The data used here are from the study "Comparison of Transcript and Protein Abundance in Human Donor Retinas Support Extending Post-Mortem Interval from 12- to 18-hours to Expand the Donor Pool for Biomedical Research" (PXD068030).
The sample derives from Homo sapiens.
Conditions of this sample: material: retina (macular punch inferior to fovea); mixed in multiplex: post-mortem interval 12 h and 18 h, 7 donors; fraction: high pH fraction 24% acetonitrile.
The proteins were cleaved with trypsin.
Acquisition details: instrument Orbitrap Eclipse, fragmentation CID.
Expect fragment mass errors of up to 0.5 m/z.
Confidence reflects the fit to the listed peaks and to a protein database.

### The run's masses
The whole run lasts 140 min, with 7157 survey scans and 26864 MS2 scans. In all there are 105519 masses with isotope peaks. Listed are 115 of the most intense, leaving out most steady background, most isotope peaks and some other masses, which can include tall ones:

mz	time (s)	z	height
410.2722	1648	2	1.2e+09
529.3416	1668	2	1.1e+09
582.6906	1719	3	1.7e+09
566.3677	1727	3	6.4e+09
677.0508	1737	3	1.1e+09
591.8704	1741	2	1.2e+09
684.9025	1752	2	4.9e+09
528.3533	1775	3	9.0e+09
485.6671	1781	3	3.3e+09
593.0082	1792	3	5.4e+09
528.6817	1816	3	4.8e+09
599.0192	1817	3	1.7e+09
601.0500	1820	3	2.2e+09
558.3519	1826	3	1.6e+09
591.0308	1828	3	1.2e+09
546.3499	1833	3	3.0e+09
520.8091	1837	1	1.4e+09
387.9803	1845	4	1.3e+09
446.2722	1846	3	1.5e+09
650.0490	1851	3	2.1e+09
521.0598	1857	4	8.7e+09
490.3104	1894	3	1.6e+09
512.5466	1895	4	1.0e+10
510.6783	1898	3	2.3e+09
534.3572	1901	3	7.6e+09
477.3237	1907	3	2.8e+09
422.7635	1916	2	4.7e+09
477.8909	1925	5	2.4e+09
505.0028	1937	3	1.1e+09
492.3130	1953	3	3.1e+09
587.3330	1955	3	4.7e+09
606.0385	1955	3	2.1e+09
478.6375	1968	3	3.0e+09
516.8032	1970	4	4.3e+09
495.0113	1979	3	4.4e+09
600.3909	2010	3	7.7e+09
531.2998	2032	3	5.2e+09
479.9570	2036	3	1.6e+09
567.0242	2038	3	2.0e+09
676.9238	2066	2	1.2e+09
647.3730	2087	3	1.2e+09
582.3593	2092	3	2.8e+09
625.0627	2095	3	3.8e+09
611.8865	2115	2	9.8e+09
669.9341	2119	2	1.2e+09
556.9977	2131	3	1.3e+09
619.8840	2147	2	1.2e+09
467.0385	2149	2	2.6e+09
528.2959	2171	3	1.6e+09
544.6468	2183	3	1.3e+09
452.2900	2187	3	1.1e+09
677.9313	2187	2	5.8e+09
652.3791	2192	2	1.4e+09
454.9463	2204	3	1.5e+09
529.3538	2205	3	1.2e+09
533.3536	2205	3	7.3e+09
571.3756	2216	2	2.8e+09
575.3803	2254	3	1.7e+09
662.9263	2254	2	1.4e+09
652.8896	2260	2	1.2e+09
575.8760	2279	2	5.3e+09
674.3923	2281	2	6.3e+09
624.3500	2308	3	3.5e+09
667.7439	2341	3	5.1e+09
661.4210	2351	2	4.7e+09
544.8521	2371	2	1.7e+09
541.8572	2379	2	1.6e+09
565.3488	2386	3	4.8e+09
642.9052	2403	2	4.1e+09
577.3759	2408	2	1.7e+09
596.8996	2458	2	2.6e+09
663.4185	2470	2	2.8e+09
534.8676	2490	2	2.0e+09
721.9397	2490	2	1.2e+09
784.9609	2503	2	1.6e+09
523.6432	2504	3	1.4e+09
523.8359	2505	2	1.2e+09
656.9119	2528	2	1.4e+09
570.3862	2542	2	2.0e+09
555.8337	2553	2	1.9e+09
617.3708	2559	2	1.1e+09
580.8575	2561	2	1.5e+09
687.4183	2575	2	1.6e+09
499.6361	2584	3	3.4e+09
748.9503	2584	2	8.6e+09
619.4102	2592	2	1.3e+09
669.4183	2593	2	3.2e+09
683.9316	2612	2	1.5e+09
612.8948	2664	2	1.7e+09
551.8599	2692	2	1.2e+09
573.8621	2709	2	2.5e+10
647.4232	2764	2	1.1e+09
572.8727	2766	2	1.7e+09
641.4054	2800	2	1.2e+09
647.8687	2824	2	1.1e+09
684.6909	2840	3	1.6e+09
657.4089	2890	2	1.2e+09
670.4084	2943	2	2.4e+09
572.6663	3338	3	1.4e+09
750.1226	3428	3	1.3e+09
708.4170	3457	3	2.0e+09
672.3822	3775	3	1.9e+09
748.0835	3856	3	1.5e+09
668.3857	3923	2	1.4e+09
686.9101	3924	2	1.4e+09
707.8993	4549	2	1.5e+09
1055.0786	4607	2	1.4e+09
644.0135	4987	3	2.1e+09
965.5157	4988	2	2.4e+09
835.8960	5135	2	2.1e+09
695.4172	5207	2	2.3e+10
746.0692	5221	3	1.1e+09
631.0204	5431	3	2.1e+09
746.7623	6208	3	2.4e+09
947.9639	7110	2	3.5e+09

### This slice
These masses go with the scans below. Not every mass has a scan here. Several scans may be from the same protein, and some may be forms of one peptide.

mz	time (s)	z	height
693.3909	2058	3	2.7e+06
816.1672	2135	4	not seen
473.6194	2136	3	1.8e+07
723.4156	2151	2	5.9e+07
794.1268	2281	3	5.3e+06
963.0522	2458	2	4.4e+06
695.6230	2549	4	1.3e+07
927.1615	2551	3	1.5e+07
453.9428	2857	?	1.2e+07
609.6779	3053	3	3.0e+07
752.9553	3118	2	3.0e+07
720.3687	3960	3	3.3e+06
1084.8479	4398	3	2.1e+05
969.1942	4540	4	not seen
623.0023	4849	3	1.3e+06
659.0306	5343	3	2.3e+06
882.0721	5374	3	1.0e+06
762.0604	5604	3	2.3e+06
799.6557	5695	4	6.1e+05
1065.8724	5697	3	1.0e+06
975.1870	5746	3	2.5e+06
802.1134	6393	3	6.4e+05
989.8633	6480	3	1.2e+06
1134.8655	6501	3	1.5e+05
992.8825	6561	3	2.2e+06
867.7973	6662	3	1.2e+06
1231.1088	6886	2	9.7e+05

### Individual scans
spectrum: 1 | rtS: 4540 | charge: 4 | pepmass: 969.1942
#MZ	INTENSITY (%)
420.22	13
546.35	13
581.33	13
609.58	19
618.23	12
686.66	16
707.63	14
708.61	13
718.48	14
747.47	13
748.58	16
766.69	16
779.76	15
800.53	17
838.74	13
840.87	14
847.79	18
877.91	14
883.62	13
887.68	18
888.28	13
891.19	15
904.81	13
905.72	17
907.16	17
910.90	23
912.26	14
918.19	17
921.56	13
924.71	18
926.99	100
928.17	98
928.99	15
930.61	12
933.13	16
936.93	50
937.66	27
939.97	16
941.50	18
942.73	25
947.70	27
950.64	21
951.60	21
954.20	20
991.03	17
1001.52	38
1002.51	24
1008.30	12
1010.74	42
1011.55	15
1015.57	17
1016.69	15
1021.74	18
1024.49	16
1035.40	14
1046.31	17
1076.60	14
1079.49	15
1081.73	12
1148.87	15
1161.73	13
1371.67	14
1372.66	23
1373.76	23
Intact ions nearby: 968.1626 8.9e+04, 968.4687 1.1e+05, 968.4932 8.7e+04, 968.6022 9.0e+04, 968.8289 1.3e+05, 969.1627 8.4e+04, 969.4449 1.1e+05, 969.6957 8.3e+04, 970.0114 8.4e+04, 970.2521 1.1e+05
Leading candidate: [TMTpro]-DPEC[Carbamidomethyl]SWC[Carbamidomethyl]QGAC[Carbamidomethyl]QAAPPPGTPLGAC[Carbamidomethyl]PAASC[Carbamidomethyl]LGLGR
Confidence in the match: fairly high
Close rivals: none found
Protein: Multiple epidermal growth factor-like domains protein 8 (MEGF8, Q7Z7M0)
Explained peaks:
420.22	b1+
581.33	y11++
877.91	y18++
1001.52	y10+
1002.51	y10+ 13C
1010.74	y21++
1046.31	y22++
1079.49	b6+
1161.73	y11+

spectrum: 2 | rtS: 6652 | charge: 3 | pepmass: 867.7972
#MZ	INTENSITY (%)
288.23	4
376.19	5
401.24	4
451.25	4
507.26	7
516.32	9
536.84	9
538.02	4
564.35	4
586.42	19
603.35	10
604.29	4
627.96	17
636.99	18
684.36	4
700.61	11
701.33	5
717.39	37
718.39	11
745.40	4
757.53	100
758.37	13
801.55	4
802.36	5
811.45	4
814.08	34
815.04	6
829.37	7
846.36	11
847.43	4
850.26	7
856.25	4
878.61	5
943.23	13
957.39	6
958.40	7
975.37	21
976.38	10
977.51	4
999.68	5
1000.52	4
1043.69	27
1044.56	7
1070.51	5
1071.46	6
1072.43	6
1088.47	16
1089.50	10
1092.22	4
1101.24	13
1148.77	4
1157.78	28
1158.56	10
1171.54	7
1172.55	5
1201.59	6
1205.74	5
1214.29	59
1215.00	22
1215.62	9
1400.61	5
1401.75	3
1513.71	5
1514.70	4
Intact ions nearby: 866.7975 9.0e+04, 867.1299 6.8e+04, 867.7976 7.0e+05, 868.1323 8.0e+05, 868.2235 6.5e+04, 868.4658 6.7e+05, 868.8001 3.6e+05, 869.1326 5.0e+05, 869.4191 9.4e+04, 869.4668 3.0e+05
Leading candidate: [TMTpro]-AMPLPEEVTQILEENSDLIR
Confidence in the match: high
Close rivals: none found
Protein: Elongation factor-like GTPase 1 (EFL1, Q7Z2Z2)
Explained peaks:
288.23	y2+
376.19	b1+
401.24	y3+
507.26	b2+
516.32	y4+
536.84	b7++
603.35	y5+
636.99	b9++
700.61	b10++
717.39	y6+ or b4+
757.53	b11++
814.08	b12++
829.37	y7-NH3+
846.36	y7+
847.43	y7+ 13C
878.61	b13++
943.23	b14++ or y16++
957.39	y8-H2O+
958.40	y8-NH3+
975.37	y8+
976.38	y8+ 13C
999.68	y17++
1043.69	b16++
1070.51	y9-H2O+
1071.46	y9-NH3+
1088.47	y9+
1089.50	y9+ 13C
1101.24	b17++
1157.78	b18++
1171.54	b8+
1172.55	b8+ 13C
1201.59	y10+
1214.29	b19++
1400.61	b10+
1401.75	b10+ 13C
1513.71	b11+
1514.70	b11+ 13C

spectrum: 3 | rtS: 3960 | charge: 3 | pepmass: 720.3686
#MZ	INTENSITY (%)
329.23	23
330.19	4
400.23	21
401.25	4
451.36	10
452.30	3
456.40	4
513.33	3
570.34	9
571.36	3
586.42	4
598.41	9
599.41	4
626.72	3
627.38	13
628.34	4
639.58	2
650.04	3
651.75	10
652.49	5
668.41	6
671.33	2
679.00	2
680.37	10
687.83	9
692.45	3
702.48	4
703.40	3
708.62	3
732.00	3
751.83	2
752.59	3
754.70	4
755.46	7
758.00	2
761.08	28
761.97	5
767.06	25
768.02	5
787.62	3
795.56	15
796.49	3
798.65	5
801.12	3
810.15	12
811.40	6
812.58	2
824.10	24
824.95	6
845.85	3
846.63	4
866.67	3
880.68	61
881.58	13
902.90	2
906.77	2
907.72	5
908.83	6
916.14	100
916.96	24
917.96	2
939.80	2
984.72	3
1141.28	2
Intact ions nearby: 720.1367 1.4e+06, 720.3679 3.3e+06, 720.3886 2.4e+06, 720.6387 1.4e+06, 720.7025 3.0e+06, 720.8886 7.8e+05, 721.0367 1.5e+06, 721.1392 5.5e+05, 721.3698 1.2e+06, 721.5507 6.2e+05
Leading candidate: [TMTpro]-R[Deamidated]SYVSSGEMMVGGLAPGR
Confidence in the match: low
Close rivals: none found
Protein: Glial fibrillary acidic protein (GFAP, P14136), if the peptide is right
Explained peaks:
329.23	y3+
400.23	y4+
401.25	y4+ 13C
513.33	y5+
570.34	y6+
571.36	y6+ 13C
627.38	y7+
628.34	y7+ 13C
651.75	b9++
767.06	b11++
795.56	b12++
811.40	b4+
812.58	b4+ 13C
824.10	b13++
880.68	b14++
916.14	b15++

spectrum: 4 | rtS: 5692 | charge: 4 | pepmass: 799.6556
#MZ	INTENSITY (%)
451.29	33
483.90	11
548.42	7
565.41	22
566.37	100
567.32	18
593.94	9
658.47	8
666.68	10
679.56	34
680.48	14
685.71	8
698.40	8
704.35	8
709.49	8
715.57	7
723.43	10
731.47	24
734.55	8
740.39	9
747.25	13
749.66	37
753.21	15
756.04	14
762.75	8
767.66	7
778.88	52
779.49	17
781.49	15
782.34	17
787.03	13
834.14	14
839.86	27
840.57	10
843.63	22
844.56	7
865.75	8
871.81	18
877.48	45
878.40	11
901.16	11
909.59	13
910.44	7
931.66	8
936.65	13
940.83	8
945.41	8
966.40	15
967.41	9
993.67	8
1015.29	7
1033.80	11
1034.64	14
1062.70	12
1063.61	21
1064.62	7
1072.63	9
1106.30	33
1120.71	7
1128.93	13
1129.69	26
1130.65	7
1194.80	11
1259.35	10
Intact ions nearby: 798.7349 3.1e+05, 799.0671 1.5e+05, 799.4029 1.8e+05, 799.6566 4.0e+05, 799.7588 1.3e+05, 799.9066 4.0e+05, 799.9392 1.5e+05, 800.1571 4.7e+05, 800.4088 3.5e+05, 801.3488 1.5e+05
Leading candidate: [TMTpro]-SFLADAGYGEQELDANSALMELDK[TMTpro]
Confidence in the match: fairly high
Close rivals: none found
Protein: Integrator complex subunit 7 (INTS7, Q9NVH2)
Explained peaks:
451.29	y1+
548.42	y2-H2O+
566.37	y2+
567.32	y2+ 13C
679.56	y3+
680.48	y3+ 13C
698.40	y10++
723.43	b4+
756.04	y11++
787.03	b12++
843.63	b13++
901.16	b14++
909.59	b6+
910.44	b6+ 13C
936.65	b15++
966.40	b7+
967.41	b7+ 13C
993.67	b16++
1063.61	b18-H2O++
1072.63	b18++
1129.69	b8+
1130.65	b8+ 13C
1194.80	b20++
1259.35	b21++

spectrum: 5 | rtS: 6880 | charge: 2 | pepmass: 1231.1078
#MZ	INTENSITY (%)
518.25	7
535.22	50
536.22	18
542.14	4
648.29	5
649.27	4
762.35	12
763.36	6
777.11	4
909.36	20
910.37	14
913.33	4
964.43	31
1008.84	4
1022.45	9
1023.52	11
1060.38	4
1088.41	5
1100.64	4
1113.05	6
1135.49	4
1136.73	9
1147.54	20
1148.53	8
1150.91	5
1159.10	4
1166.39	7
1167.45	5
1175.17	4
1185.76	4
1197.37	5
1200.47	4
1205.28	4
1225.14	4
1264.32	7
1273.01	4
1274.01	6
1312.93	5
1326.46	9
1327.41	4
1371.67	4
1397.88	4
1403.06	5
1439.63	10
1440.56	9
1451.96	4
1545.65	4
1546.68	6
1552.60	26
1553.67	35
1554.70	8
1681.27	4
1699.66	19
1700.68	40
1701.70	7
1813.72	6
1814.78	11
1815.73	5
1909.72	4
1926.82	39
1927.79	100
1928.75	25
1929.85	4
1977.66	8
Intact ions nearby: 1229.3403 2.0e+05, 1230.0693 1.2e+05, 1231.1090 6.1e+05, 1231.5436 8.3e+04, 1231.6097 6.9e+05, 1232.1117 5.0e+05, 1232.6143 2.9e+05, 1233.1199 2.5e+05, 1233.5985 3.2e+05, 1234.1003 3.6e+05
Leading candidate: [TMTpro]-FVESDADEELLFNIPFTGN
Confidence in the match: fairly high
Close rivals: none found
Protein: PITH domain-containing protein 1 (PITHD1, Q9GZP4)
Explained peaks:
518.25	y5-NH3+
535.22	y5+
536.22	y5+ 13C
648.29	y6+
762.35	y7+
763.36	y7+ 13C
909.36	y8+
910.37	y8+ 13C
1022.45	y9+
1135.49	y10+
1197.37	b8+
1326.46	b9+
1327.41	b9+ 13C
1439.63	b10+
1440.56	b10+ 13C
1552.60	b11+
1699.66	b12+
1813.72	b13+
1926.82	b14+

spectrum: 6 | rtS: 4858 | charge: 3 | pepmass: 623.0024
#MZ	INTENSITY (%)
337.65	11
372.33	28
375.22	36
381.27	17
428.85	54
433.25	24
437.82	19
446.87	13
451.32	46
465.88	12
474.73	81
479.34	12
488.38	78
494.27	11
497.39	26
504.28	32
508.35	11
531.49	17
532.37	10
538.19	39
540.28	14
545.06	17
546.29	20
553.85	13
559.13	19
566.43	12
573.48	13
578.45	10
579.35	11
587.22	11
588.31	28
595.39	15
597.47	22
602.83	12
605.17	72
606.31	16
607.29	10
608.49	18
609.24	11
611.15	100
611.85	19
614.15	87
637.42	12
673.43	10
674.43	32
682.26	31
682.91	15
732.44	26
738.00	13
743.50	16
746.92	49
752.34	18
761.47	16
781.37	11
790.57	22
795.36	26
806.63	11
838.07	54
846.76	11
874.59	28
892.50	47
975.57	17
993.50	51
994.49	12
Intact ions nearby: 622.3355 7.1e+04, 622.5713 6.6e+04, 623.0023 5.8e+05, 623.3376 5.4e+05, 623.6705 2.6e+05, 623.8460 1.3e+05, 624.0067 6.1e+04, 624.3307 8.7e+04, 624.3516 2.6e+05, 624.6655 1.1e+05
Leading candidate: [TMTpro]-QLQSLTC[Carbamidomethyl]DLESLR
Confidence in the match: high
Close rivals: none found
Protein: Glial fibrillary acidic protein (GFAP, P14136)
Explained peaks:
375.22	y3+
433.25	b1+
446.87	y7++
488.38	b6++
497.39	y8++
504.28	y4+
546.29	b2+
553.85	y9++
597.47	y10++
674.43	b3+
682.26	b9++
732.44	y6+
738.00	b10-H2O++
743.50	b4-H2O+
746.92	b10++
761.47	b4+
790.57	b11++
838.07	b12-H2O++
874.59	b5+
892.50	y7+
975.57	b6+
993.50	y8+
994.49	y8+ 13C

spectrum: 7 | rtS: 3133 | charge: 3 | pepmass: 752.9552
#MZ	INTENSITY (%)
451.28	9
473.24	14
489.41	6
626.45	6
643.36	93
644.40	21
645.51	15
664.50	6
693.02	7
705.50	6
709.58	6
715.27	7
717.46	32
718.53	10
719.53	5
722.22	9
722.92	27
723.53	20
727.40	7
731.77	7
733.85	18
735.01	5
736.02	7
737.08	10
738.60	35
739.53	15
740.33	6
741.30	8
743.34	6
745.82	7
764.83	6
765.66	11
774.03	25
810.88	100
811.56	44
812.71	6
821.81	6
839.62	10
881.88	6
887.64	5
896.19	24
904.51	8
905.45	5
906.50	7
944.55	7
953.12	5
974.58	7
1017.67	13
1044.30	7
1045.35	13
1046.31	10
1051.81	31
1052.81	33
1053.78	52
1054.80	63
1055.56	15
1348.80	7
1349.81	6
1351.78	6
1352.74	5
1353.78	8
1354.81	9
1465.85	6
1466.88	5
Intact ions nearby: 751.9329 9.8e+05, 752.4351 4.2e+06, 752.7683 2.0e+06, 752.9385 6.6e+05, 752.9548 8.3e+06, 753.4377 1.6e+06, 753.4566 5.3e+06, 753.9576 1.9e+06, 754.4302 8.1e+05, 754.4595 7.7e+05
Leading candidate: not identified

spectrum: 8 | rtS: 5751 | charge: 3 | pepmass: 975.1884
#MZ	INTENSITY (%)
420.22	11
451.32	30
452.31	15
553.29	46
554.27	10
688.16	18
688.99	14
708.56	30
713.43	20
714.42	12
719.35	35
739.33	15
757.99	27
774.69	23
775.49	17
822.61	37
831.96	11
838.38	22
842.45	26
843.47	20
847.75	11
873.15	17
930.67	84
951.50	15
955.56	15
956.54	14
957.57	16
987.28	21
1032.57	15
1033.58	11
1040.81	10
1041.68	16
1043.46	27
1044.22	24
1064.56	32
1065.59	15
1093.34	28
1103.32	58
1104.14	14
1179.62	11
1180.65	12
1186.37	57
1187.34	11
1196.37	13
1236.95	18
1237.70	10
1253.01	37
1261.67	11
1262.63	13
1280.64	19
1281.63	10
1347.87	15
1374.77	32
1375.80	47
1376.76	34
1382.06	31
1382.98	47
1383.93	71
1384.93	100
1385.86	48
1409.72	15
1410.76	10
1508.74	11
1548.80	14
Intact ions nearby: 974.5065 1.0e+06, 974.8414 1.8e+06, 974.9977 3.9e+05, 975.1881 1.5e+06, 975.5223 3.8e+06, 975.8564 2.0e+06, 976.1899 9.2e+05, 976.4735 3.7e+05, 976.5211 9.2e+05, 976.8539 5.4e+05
Leading candidate: [TMTpro]-DIADTYK[TMTpro]VETDIIVADFSSGR
Confidence in the match: high
Close rivals: none found
Protein: Inactive hydroxysteroid dehydrogenase-like protein 1 (HSDL1, Q3SXM5)
Explained peaks:
420.22	b1+
553.29	y5+
554.27	y5+ 13C
708.56	b7++
719.35	b4+
739.33	y7+
757.99	b8++
822.61	b9++
838.38	y8+
873.15	b10++
930.67	b11++
951.50	y9+
987.28	b12++
1043.46	b13++ or y16-H2O++
1064.56	y10+
1065.59	y10+ 13C
1093.34	b14++
1103.32	y17++
1179.62	y11+
1186.37	b16++
1196.37	y19++
1253.01	y20++
1280.64	y12+
1281.63	y12+ 13C
1409.72	y13+
1410.76	y13+ 13C
1508.74	y14+

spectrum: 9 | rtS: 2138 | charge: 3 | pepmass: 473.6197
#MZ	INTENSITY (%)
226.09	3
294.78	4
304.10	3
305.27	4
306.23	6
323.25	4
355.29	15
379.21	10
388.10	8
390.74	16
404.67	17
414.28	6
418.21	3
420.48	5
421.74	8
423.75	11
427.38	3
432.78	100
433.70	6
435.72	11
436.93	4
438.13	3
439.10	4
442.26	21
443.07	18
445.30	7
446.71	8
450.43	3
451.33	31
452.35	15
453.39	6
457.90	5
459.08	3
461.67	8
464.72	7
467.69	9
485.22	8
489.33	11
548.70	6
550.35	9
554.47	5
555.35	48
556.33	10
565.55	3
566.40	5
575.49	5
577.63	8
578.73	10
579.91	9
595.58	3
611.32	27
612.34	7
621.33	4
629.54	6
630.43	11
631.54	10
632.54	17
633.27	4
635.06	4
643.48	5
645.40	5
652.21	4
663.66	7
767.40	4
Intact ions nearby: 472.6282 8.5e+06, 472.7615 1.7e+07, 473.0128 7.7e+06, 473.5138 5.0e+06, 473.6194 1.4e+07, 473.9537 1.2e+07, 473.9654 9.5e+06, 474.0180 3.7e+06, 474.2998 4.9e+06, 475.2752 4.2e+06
Leading candidate: [TMTpro]-HLPGVC[Carbamidomethyl]K[TMTpro]
Confidence in the match: high
Close rivals: none found
Protein: Serine/threonine-protein phosphatase PGAM5, mitochondrial (PGAM5, Q96HS1)
Explained peaks:
355.29	b4++
404.67	b5++
414.28	a1+
432.78	y5++
442.26	b1+
451.33	y1+
467.69	p-H2O+++
489.33	y6++
555.35	b2+
556.33	b2+ 13C
611.32	y2+
612.34	y2+ 13C
767.40	y4+

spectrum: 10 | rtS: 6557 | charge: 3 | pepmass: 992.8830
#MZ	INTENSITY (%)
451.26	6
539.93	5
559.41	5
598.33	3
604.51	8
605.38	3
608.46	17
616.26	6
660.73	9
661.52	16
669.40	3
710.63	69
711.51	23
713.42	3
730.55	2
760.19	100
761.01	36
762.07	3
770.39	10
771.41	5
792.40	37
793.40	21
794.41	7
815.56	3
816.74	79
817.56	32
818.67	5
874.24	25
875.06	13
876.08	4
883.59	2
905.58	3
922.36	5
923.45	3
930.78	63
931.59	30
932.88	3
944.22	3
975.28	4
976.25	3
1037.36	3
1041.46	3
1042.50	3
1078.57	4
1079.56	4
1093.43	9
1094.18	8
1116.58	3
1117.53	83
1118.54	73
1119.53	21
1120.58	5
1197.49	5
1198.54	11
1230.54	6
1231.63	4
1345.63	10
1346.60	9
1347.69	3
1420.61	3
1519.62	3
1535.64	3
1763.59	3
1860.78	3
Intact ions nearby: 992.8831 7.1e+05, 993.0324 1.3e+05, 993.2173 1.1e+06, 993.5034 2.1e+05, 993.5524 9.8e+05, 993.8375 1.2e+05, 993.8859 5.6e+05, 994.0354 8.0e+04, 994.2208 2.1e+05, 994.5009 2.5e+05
Leading candidate: [TMTpro]-M[Oxidation]VEEIGVELVVLDLPDLPEDK[TMTpro]
Confidence in the match: fairly high
Close rivals: none found
Protein: Hypoxia up-regulated protein 1 (HYOU1, Q9Y4L1)
Explained peaks:
451.26	y1+
559.41	y7++
660.73	b9++
710.63	b10++
760.19	b11++
770.39	y11-H2O++
792.40	y4+
793.40	y4+ 13C
816.74	b12++
874.24	b13++
905.58	y5+
922.36	b5+
923.45	b5+ 13C
930.78	b14++
1078.57	b7+
1093.43	b17++
1117.53	y7+
1118.54	y7+ 13C
1230.54	y8+
1231.63	y8+ 13C
1345.63	y9+
1346.60	y9+ 13C

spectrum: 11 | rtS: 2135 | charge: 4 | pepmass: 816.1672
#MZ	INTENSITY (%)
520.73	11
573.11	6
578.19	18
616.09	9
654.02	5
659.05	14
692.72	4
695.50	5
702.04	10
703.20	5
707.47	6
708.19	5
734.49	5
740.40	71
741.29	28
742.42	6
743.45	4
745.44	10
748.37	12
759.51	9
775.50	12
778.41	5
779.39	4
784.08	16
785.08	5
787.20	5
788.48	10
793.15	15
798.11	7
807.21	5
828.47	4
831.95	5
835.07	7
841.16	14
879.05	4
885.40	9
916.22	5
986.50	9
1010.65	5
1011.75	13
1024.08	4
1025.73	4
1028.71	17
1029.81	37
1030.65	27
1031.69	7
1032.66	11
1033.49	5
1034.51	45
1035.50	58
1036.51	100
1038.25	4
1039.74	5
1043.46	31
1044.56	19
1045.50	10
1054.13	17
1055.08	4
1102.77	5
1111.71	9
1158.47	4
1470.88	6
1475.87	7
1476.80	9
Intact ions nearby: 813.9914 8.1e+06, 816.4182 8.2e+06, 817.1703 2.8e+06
Leading candidate: [TMTpro]-GMK[TMTpro]DDK[TMTpro]EEEEDGTGSPQLNNR
Confidence in the match: high
Close rivals: none found
Protein: Beta-arrestin-1 (ARRB1, P49407)
Explained peaks:
520.73	b4++
578.19	b5++
740.40	b11+++
759.51	b12+++
793.15	b13+++
828.47	y7+
841.16	b15+++
885.40	y8+
986.50	y9+
1029.81	b20+++
1043.46	y10+
1044.56	y10+ 13C
1054.13	y16++
1111.71	y17++
1158.47	y11+

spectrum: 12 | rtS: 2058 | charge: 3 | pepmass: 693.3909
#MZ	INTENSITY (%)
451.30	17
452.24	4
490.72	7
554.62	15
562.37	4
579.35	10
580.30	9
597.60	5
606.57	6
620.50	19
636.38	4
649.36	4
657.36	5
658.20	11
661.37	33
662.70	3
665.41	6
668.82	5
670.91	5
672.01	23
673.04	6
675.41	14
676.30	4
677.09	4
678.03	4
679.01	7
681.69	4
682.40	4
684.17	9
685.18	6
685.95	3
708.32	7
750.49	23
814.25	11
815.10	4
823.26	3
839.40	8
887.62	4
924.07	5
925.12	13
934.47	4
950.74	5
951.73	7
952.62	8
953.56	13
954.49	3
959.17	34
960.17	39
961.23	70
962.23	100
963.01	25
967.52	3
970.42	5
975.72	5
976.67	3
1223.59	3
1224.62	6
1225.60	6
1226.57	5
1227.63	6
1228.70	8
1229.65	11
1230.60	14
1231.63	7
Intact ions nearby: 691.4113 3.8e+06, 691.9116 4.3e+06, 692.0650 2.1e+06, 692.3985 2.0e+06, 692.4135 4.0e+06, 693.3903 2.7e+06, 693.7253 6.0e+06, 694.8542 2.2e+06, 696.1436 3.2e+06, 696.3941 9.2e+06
Leading candidate: [TMTpro]-K[TMTpro]NEQMMEQK[TMTpro]
Confidence in the match: high
Close rivals: none found
Protein: Guanylate-binding protein 1 (GBP1, P32455)
Explained peaks:
451.30	y1+
452.24	y1+ 13C
554.62	b4++
562.37	y2-NH3+
579.35	y2+
620.50	b5++
708.32	y3+
750.49	b7++
814.25	b8++
839.40	y4+
952.62	a3+
970.42	y5+
1227.63	y7+

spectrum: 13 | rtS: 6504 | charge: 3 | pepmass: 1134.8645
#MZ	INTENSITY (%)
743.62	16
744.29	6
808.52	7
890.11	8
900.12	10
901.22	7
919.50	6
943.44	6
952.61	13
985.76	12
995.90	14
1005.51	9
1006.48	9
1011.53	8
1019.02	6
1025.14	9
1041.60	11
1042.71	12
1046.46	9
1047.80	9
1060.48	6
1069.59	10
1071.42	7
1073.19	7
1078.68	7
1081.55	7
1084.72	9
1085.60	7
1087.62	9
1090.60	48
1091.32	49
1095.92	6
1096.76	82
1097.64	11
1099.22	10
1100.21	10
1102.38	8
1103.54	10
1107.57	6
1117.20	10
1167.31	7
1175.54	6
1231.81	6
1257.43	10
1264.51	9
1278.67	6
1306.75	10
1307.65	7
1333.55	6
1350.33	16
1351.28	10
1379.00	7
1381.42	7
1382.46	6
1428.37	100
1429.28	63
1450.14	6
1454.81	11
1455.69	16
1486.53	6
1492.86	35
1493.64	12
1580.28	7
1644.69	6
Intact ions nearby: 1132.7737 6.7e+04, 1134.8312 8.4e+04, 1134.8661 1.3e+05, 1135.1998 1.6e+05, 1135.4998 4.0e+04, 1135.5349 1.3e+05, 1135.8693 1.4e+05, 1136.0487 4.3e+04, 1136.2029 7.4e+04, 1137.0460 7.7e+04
Leading candidate: [TMTpro]-HVPNNEDVDMTELGDLFMHLSGVESSEP
Confidence in the match: fairly high
Close rivals: none found
Protein: E3 ubiquitin-protein ligase makorin-2 (MKRN2, Q9H000)
Explained peaks:
900.12	b13++
952.61	b23+++
995.90	b24+++ or b6+
1041.60	y10+
1042.71	b16++
1096.76	b27+++
1306.75	b20++ or b9-H2O+
1350.33	b21++
1379.00	b22++
1428.37	b23++
1455.69	b10+
1492.86	b24++
1644.69	b27++

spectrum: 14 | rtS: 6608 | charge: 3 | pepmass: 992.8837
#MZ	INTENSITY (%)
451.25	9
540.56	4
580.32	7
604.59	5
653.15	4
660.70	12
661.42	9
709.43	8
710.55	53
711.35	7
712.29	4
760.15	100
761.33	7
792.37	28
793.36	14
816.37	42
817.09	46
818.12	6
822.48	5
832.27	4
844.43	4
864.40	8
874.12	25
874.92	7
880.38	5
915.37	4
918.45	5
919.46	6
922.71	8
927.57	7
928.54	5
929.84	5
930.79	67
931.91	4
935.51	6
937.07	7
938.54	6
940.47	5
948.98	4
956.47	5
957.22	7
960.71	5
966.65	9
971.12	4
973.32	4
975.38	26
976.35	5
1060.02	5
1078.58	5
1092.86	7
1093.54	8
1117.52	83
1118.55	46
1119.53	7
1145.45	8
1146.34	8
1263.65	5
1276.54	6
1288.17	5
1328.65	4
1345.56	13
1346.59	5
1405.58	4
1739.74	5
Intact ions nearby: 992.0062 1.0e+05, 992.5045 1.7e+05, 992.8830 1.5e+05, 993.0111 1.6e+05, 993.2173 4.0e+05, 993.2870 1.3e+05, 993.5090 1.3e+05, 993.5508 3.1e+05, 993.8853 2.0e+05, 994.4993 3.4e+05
The same precursor as scan 10. Recurring here: scan 10's b12++, b13++, b14++, b17++, y1+, y4+, y7+ and y9+.
Leading candidate: [TMTpro]-M[Oxidation]VEEIGVELVVLDLPDLPEDK[TMTpro]
Confidence in the match: fairly high
Close rivals: none found
Protein: Hypoxia up-regulated protein 1 (HYOU1, Q9Y4L1)
Explained peaks:
451.25	y1+
660.70	b9++
710.55	b10++
760.15	b11++
792.37	y4+
793.36	y4+ 13C
816.37	b12++
874.12	b13++
930.79	b14++
1078.58	b7+
1093.54	b17++
1117.52	y7+
1118.55	y7+ 13C
1328.65	y9-NH3+
1345.56	y9+
1346.59	y9+ 13C

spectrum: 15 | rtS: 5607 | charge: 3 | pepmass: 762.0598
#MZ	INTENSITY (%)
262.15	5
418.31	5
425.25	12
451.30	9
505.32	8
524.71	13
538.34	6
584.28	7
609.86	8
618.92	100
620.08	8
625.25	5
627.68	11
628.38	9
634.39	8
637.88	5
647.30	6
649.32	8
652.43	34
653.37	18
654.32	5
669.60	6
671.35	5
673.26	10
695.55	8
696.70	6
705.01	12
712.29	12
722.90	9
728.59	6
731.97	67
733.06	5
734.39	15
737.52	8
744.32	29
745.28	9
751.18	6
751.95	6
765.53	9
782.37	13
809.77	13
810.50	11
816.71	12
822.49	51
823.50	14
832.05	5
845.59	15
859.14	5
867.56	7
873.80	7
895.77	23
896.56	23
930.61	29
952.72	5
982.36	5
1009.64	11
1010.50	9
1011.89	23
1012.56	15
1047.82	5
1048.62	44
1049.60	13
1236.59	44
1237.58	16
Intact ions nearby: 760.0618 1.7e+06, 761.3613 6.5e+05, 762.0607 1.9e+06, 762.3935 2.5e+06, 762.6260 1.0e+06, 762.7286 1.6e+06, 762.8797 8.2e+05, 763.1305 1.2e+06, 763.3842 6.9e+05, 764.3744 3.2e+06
Leading candidate: [TMTpro]-LSFLGPEPEDLEDLYSR
Confidence in the match: high
Close rivals: none found
Protein: 26S proteasome regulatory subunit 6B (PSMC4, P43686)
Explained peaks:
262.15	y2+
418.31	b1+
425.25	y3+
505.32	b2+
538.34	y4+
609.86	y10-H2O++
618.92	y10++
634.39	b3-H2O+
637.88	b9++
652.43	b3+
653.37	y5+
654.32	y5+ 13C
695.55	b10++
722.90	y12-H2O++
731.97	y12++
737.52	a4+
765.53	b4+
782.37	y6+
816.71	b12++ or y14++
822.49	b5+
823.50	b5+ 13C
930.61	b14++
1011.89	b15++
1048.62	b7+
1049.60	b7+ 13C
1236.59	y10+
1237.58	y10+ 13C

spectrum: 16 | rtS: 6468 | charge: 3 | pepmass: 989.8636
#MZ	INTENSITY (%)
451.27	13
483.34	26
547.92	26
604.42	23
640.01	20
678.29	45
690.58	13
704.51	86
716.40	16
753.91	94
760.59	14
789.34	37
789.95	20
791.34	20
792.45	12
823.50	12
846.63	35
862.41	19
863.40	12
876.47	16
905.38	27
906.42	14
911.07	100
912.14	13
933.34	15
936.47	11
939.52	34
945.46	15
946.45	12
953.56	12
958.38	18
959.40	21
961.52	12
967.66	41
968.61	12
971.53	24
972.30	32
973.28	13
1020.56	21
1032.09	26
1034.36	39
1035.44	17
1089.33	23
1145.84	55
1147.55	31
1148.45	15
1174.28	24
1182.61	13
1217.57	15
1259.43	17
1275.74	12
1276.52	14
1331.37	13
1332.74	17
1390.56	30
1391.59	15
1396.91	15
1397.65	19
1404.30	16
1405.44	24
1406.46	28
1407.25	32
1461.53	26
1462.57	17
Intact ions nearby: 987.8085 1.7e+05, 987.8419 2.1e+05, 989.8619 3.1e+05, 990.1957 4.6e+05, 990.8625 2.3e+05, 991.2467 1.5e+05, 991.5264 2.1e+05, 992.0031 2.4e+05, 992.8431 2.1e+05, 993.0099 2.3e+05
Leading candidate: [TMTpro]-LK[TMTpro]DEIAEVANEIENLGSTEER
Confidence in the match: high
Close rivals: none found
Protein: Cytohesin-1 (CYTH1, Q15438)
Explained peaks:
483.34	b3++
547.92	b4++
604.42	b5++
640.01	b6++
678.29	y6+
704.51	b7++
753.91	b8++
789.34	b9++
791.34	y7+
792.45	y7+ 13C
846.63	b10++
905.38	y8+
906.42	y8+ 13C
911.07	b11++
967.66	b12++
1032.09	b13++
1034.36	y9+
1035.44	y9+ 13C
1089.33	b14++
1145.84	b15++
1147.55	y10+
1148.45	y10+ 13C
1174.28	b16++
1217.57	b17++
1275.74	y20++
1276.52	y11+
1332.74	b19++
1390.56	y12+
1391.59	y12+ 13C
1397.65	b20++
1461.53	y13+
1462.57	y13+ 13C

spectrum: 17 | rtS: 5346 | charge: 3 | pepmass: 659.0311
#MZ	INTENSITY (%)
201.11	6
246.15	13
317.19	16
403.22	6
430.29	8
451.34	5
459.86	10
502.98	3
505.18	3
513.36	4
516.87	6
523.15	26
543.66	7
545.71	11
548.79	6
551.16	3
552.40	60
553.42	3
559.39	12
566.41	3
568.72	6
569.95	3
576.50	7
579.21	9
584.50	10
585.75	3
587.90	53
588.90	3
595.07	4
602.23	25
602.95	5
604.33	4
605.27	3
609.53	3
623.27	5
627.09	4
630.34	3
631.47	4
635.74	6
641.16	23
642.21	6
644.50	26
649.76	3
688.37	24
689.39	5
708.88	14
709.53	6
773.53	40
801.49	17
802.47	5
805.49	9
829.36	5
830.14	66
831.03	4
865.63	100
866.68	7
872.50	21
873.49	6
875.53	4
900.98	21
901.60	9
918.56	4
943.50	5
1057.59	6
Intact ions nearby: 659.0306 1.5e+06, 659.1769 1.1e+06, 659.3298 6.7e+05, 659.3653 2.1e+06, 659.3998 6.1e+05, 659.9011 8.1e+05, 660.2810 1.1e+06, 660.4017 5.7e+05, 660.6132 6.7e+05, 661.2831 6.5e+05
Leading candidate: [TMTpro]-AAASAELNAALEELAAR
Confidence in the match: high
Close rivals: none found
Protein: F-box/LRR-repeat protein 8 (FBXL8, Q96CD0)
Explained peaks:
246.15	y2+
317.19	y3+
430.29	y4+
459.86	b7++
516.87	b8++
552.40	b9++
559.39	y5+
585.75	y11++
587.90	b10++
644.50	b11++
688.37	y6+
689.39	y6+ 13C
708.88	b12++
773.53	b13++
801.49	y7+
802.47	y7+ 13C
805.49	b6+
830.14	b14++
865.63	b15++
872.50	y8+
873.49	y8+ 13C
900.98	b16++
918.56	b7+
943.50	y9+
1057.59	y10+

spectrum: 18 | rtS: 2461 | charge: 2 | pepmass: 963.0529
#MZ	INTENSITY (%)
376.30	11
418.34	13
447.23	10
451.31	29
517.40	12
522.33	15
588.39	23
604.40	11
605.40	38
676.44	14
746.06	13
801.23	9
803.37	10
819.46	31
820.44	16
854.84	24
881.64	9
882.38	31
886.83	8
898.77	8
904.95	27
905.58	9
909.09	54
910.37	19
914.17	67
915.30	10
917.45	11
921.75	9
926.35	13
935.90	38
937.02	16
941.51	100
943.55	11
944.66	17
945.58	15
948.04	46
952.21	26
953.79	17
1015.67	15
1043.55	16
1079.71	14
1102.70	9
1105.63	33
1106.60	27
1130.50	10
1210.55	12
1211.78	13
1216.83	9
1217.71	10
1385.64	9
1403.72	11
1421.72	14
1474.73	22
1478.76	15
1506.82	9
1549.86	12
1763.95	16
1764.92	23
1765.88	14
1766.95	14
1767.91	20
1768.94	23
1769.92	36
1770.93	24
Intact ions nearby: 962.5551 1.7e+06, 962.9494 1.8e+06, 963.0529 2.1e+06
Leading candidate: [TMTpro]-AAGPGGGSLASSSVAK[TMTpro]
Confidence in the match: high
Close rivals: none found
Protein: APC membrane recruitment protein 2 (AMER2, Q8N7J2)
Explained peaks:
376.30	b1+
447.23	b2+
451.31	y1+
522.33	y2+
604.40	y3-NH3+
882.38	y6+
1043.55	b10+
1130.50	b11+
1210.55	y10+
1217.71	b12+
1385.64	b14-H2O+
1403.72	b14+
1421.72	y13+
1474.73	b15+
1478.76	y14+
1549.86	y15+

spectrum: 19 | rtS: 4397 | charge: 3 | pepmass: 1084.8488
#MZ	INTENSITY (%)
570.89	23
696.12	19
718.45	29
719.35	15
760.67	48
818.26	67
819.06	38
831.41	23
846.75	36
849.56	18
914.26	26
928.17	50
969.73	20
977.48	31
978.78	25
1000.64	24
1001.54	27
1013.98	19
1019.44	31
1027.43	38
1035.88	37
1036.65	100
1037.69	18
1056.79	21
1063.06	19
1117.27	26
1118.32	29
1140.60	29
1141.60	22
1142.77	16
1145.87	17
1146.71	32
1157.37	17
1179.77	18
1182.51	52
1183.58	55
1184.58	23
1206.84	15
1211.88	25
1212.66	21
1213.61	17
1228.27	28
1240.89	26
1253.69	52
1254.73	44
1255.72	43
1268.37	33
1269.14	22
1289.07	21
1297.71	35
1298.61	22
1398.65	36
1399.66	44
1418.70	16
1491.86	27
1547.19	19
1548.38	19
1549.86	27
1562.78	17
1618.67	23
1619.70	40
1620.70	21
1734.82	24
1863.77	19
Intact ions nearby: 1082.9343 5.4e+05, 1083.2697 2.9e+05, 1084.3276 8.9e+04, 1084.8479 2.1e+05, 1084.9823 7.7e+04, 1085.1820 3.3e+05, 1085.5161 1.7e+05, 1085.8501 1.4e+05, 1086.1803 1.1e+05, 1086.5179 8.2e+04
Leading candidate: [TMTpro]-TTQLTQYLHEDGYTDYGMIGC[Carbamidomethyl]TQPR
Confidence in the match: high
Close rivals: none found
Protein: Pre-mRNA-splicing factor ATP-dependent RNA helicase PRP16 (DHX38, Q92620)
Explained peaks:
570.89	b7++
696.12	b9++
718.45	y6+
719.35	y6+ 13C
760.67	b10++
818.26	b11++
831.41	y7+
846.75	b12++
849.56	b5+
928.17	b13++
977.48	b6+
978.78	b14++
1000.64	y17++
1001.54	y9-H2O+
1019.44	y9+
1035.88	b15++
1056.79	y18++
1140.60	b7+
1141.60	b7+ 13C
1145.87	b17++
1182.51	y10+
1211.88	b18++
1253.69	b8+
1254.73	b8+ 13C
1268.37	b19++
1297.71	y11+
1298.61	y11+ 13C
1398.65	y12+
1618.67	y14+

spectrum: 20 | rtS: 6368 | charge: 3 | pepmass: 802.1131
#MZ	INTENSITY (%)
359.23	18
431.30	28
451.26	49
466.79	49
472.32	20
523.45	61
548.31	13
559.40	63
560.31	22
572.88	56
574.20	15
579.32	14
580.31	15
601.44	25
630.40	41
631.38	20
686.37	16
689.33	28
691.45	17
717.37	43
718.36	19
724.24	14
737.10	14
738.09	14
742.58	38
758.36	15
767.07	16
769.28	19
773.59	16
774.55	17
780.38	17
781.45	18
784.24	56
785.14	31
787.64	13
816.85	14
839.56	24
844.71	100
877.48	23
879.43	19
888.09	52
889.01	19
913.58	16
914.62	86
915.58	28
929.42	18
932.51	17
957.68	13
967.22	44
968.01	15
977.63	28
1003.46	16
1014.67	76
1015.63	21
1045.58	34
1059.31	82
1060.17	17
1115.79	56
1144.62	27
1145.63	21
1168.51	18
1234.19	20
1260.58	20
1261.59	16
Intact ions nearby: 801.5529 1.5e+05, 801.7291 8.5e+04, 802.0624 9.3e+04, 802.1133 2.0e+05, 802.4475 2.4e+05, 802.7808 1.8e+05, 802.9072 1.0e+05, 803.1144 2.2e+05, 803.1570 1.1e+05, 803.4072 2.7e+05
Leading candidate: [TMTpro]-TAAELAAIVGEDELSASLALR
Confidence in the match: fairly high
Close rivals: none found
Protein: Gem-associated protein 5 (GEMIN5, Q8TEQ6)
Explained peaks:
359.23	y3+
472.32	y4+
523.45	b8++
548.31	b3+
559.40	y5+
560.31	y5+ 13C
601.44	b10++
630.40	y6+
631.38	y6+ 13C
717.37	y7+
718.36	y7+ 13C
737.10	y14++
844.71	b14++
888.09	b15++
914.62	b16-H2O++
929.42	y18++
932.51	b7+
967.22	b17++
1014.67	b18-H2O++
1045.58	b8+
1059.31	b19++
1115.79	b20++
1144.62	b9+
1145.63	b9+ 13C
1260.58	y12+
1261.59	y12+ 13C

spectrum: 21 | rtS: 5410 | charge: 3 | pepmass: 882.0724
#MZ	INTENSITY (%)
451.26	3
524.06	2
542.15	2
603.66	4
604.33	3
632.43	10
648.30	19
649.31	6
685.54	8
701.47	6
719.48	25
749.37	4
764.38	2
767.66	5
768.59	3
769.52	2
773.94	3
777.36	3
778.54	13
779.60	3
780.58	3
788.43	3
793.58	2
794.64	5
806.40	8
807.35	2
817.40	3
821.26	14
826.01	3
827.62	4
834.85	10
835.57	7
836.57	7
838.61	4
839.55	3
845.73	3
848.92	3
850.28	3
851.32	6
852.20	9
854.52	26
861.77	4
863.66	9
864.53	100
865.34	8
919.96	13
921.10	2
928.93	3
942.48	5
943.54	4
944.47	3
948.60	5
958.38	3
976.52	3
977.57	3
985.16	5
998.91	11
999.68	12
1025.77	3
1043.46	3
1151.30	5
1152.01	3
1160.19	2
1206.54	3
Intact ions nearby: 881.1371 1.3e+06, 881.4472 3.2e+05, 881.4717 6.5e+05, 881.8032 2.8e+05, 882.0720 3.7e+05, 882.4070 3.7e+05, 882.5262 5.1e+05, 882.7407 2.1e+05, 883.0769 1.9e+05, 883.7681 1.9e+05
Leading candidate: [TMTpro]-NYM[Oxidation]DAQYYGEIGIGTPPQC[Carbamidomethyl]F
Confidence in the match: fairly high
Close rivals: none found
Protein: Cathepsin D (CTSD, P07339)
Explained peaks:
648.30	y5+
649.31	y5+ 13C
685.54	b8++
749.37	y6+
778.54	b10++
806.40	y7+
807.35	y7+ 13C
834.85	b11++
854.52	b12-H2O++
863.66	b12++
919.96	b13++
976.52	y9+
998.91	b15++
1043.46	b6+
1206.54	b7+

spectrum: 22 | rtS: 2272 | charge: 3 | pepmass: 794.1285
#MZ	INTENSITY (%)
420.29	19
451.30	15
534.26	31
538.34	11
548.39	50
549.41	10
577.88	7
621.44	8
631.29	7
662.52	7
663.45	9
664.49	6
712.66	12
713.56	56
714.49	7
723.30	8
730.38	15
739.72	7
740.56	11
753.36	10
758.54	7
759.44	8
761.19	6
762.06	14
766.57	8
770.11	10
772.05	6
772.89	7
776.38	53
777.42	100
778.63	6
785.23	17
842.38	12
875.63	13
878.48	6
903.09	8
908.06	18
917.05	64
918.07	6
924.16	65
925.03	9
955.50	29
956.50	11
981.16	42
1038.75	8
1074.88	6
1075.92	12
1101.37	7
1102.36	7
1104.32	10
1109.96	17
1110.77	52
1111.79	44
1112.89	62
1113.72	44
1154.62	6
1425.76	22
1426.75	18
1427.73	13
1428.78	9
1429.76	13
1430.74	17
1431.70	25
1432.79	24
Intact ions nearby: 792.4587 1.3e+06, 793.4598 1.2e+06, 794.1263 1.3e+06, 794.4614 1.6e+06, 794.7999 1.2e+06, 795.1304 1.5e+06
Leading candidate: [TMTpro]-DNPPNIPSSSSK[TMTpro]PK[TMTpro]
Confidence in the match: high
Close rivals: none found
Protein: Mitochondrial inner membrane protein OXA1L (OXA1L, Q15070)
Explained peaks:
420.29	b1+
451.30	y1+
534.26	b2+
548.39	y2+
549.41	y2+ 13C
577.88	y5++
621.44	y6++
631.29	b3+
713.56	y8++
761.19	y9-H2O++
770.11	y9++
842.38	b5+
875.63	y11++
908.06	b12-H2O++
917.05	b12++
924.16	y12++
955.50	b6+
956.50	b6+ 13C
981.16	y13++
1154.62	y5+
1425.76	y8+
1426.75	y8+ 13C

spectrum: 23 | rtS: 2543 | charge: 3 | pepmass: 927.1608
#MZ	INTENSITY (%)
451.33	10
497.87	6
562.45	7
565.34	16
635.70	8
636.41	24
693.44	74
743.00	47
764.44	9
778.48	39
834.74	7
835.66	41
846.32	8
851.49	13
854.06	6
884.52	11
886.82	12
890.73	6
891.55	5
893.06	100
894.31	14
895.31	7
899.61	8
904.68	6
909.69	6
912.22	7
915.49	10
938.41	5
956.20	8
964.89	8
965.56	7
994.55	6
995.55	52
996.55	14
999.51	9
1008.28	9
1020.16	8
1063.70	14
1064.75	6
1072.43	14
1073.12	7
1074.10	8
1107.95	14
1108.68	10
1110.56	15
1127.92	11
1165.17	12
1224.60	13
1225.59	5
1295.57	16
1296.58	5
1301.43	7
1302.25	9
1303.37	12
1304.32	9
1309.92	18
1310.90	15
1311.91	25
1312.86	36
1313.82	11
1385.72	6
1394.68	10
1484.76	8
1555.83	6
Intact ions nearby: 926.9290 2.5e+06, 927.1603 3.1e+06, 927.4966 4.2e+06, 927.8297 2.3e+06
Leading candidate: [TMTpro]-K[TMTpro]QEEFDVANN[Deamidated]GSSQANK[TMTpro]
Confidence in the match: fairly high
Close rivals: none found
Protein: Tripeptidyl-peptidase 2 (TPP2, P29144)
Explained peaks:
451.33	y1+
497.87	b3++
562.45	b4++
565.34	y2+
636.41	y3+
693.44	b6++
743.00	b7++
764.44	y4+
778.48	b8++
835.66	b9++
851.49	y5+
893.06	b10++
938.41	y6+
956.20	b12-H2O++
964.89	b12++
994.55	b3+
995.55	y7+
996.55	y7+ 13C
999.51	b13-H2O++
1063.70	b14-H2O++
1072.43	b14++
1107.95	b15++
1110.56	y8+
1165.17	b16++
1224.60	y9+
1225.59	y9+ 13C
1295.57	y10+
1296.58	y10+ 13C
1385.72	b6+
1394.68	y11+
1484.76	b7+
1555.83	b8+

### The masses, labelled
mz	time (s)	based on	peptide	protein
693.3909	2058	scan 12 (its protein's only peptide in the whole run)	[TMTpro]-K[TMTpro]NEQMMEQK[TMTpro]	GBP1 (rests on one peptide)
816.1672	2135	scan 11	[TMTpro]-GMK[TMTpro]DDK[TMTpro]EEEEDGTGSPQLNNR	ARRB1
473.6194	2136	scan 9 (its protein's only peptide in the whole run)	[TMTpro]-HLPGVC[Carbamidomethyl]K[TMTpro]	PGAM5 (rests on one peptide)
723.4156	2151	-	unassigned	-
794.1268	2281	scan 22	[TMTpro]-DNPPNIPSSSSK[TMTpro]PK[TMTpro]	OXA1L
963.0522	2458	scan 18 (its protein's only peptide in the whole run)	[TMTpro]-AAGPGGGSLASSSVAK[TMTpro]	AMER2 (rests on one peptide)
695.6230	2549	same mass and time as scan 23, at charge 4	[TMTpro]-K[TMTpro]QEEFDVANN[Deamidated]GSSQANK[TMTpro]	TPP2
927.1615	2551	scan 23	[TMTpro]-K[TMTpro]QEEFDVANN[Deamidated]GSSQANK[TMTpro]	TPP2
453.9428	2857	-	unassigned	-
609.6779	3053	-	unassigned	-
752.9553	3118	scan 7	unassigned	-
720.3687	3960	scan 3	[TMTpro]-R[Deamidated]SYVSSGEMMVGGLAPGR (only a guess)	GFAP, if the peptide is right
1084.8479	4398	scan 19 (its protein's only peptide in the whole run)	[TMTpro]-TTQLTQYLHEDGYTDYGMIGC[Carbamidomethyl]TQPR	DHX38 (rests on one peptide)
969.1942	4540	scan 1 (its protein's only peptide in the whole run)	[TMTpro]-DPEC[Carbamidomethyl]SWC[Carbamidomethyl]QGAC[Carbamidomethyl]QAAPPPGTPLGAC[Carbamidomethyl]PAASC[Carbamidomethyl]LGLGR	MEGF8 (rests on one peptide)
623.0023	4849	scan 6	[TMTpro]-QLQSLTC[Carbamidomethyl]DLESLR	GFAP
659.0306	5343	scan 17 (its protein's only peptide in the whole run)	[TMTpro]-AAASAELNAALEELAAR	FBXL8 (rests on one peptide)
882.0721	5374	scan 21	[TMTpro]-NYM[Oxidation]DAQYYGEIGIGTPPQC[Carbamidomethyl]F	CTSD
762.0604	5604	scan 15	[TMTpro]-LSFLGPEPEDLEDLYSR	PSMC4
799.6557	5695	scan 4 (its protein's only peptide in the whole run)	[TMTpro]-SFLADAGYGEQELDANSALMELDK[TMTpro]	INTS7 (rests on one peptide)
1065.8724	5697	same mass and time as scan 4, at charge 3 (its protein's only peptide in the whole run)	[TMTpro]-SFLADAGYGEQELDANSALMELDK[TMTpro]	INTS7 (rests on one peptide)
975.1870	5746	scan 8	[TMTpro]-DIADTYK[TMTpro]VETDIIVADFSSGR	HSDL1
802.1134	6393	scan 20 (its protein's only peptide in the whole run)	[TMTpro]-TAAELAAIVGEDELSASLALR	GEMIN5 (rests on one peptide)
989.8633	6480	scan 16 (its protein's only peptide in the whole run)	[TMTpro]-LK[TMTpro]DEIAEVANEIENLGSTEER	CYTH1 (rests on one peptide)
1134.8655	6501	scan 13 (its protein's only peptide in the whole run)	[TMTpro]-HVPNNEDVDMTELGDLFMHLSGVESSEP	MKRN2 (rests on one peptide)
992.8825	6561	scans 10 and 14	[TMTpro]-M[Oxidation]VEEIGVELVVLDLPDLPEDK[TMTpro]	HYOU1
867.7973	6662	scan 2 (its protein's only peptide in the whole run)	[TMTpro]-AMPLPEEVTQILEENSDLIR	EFL1 (rests on one peptide)
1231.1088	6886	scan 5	[TMTpro]-FVESDADEELLFNIPFTGN	PITHD1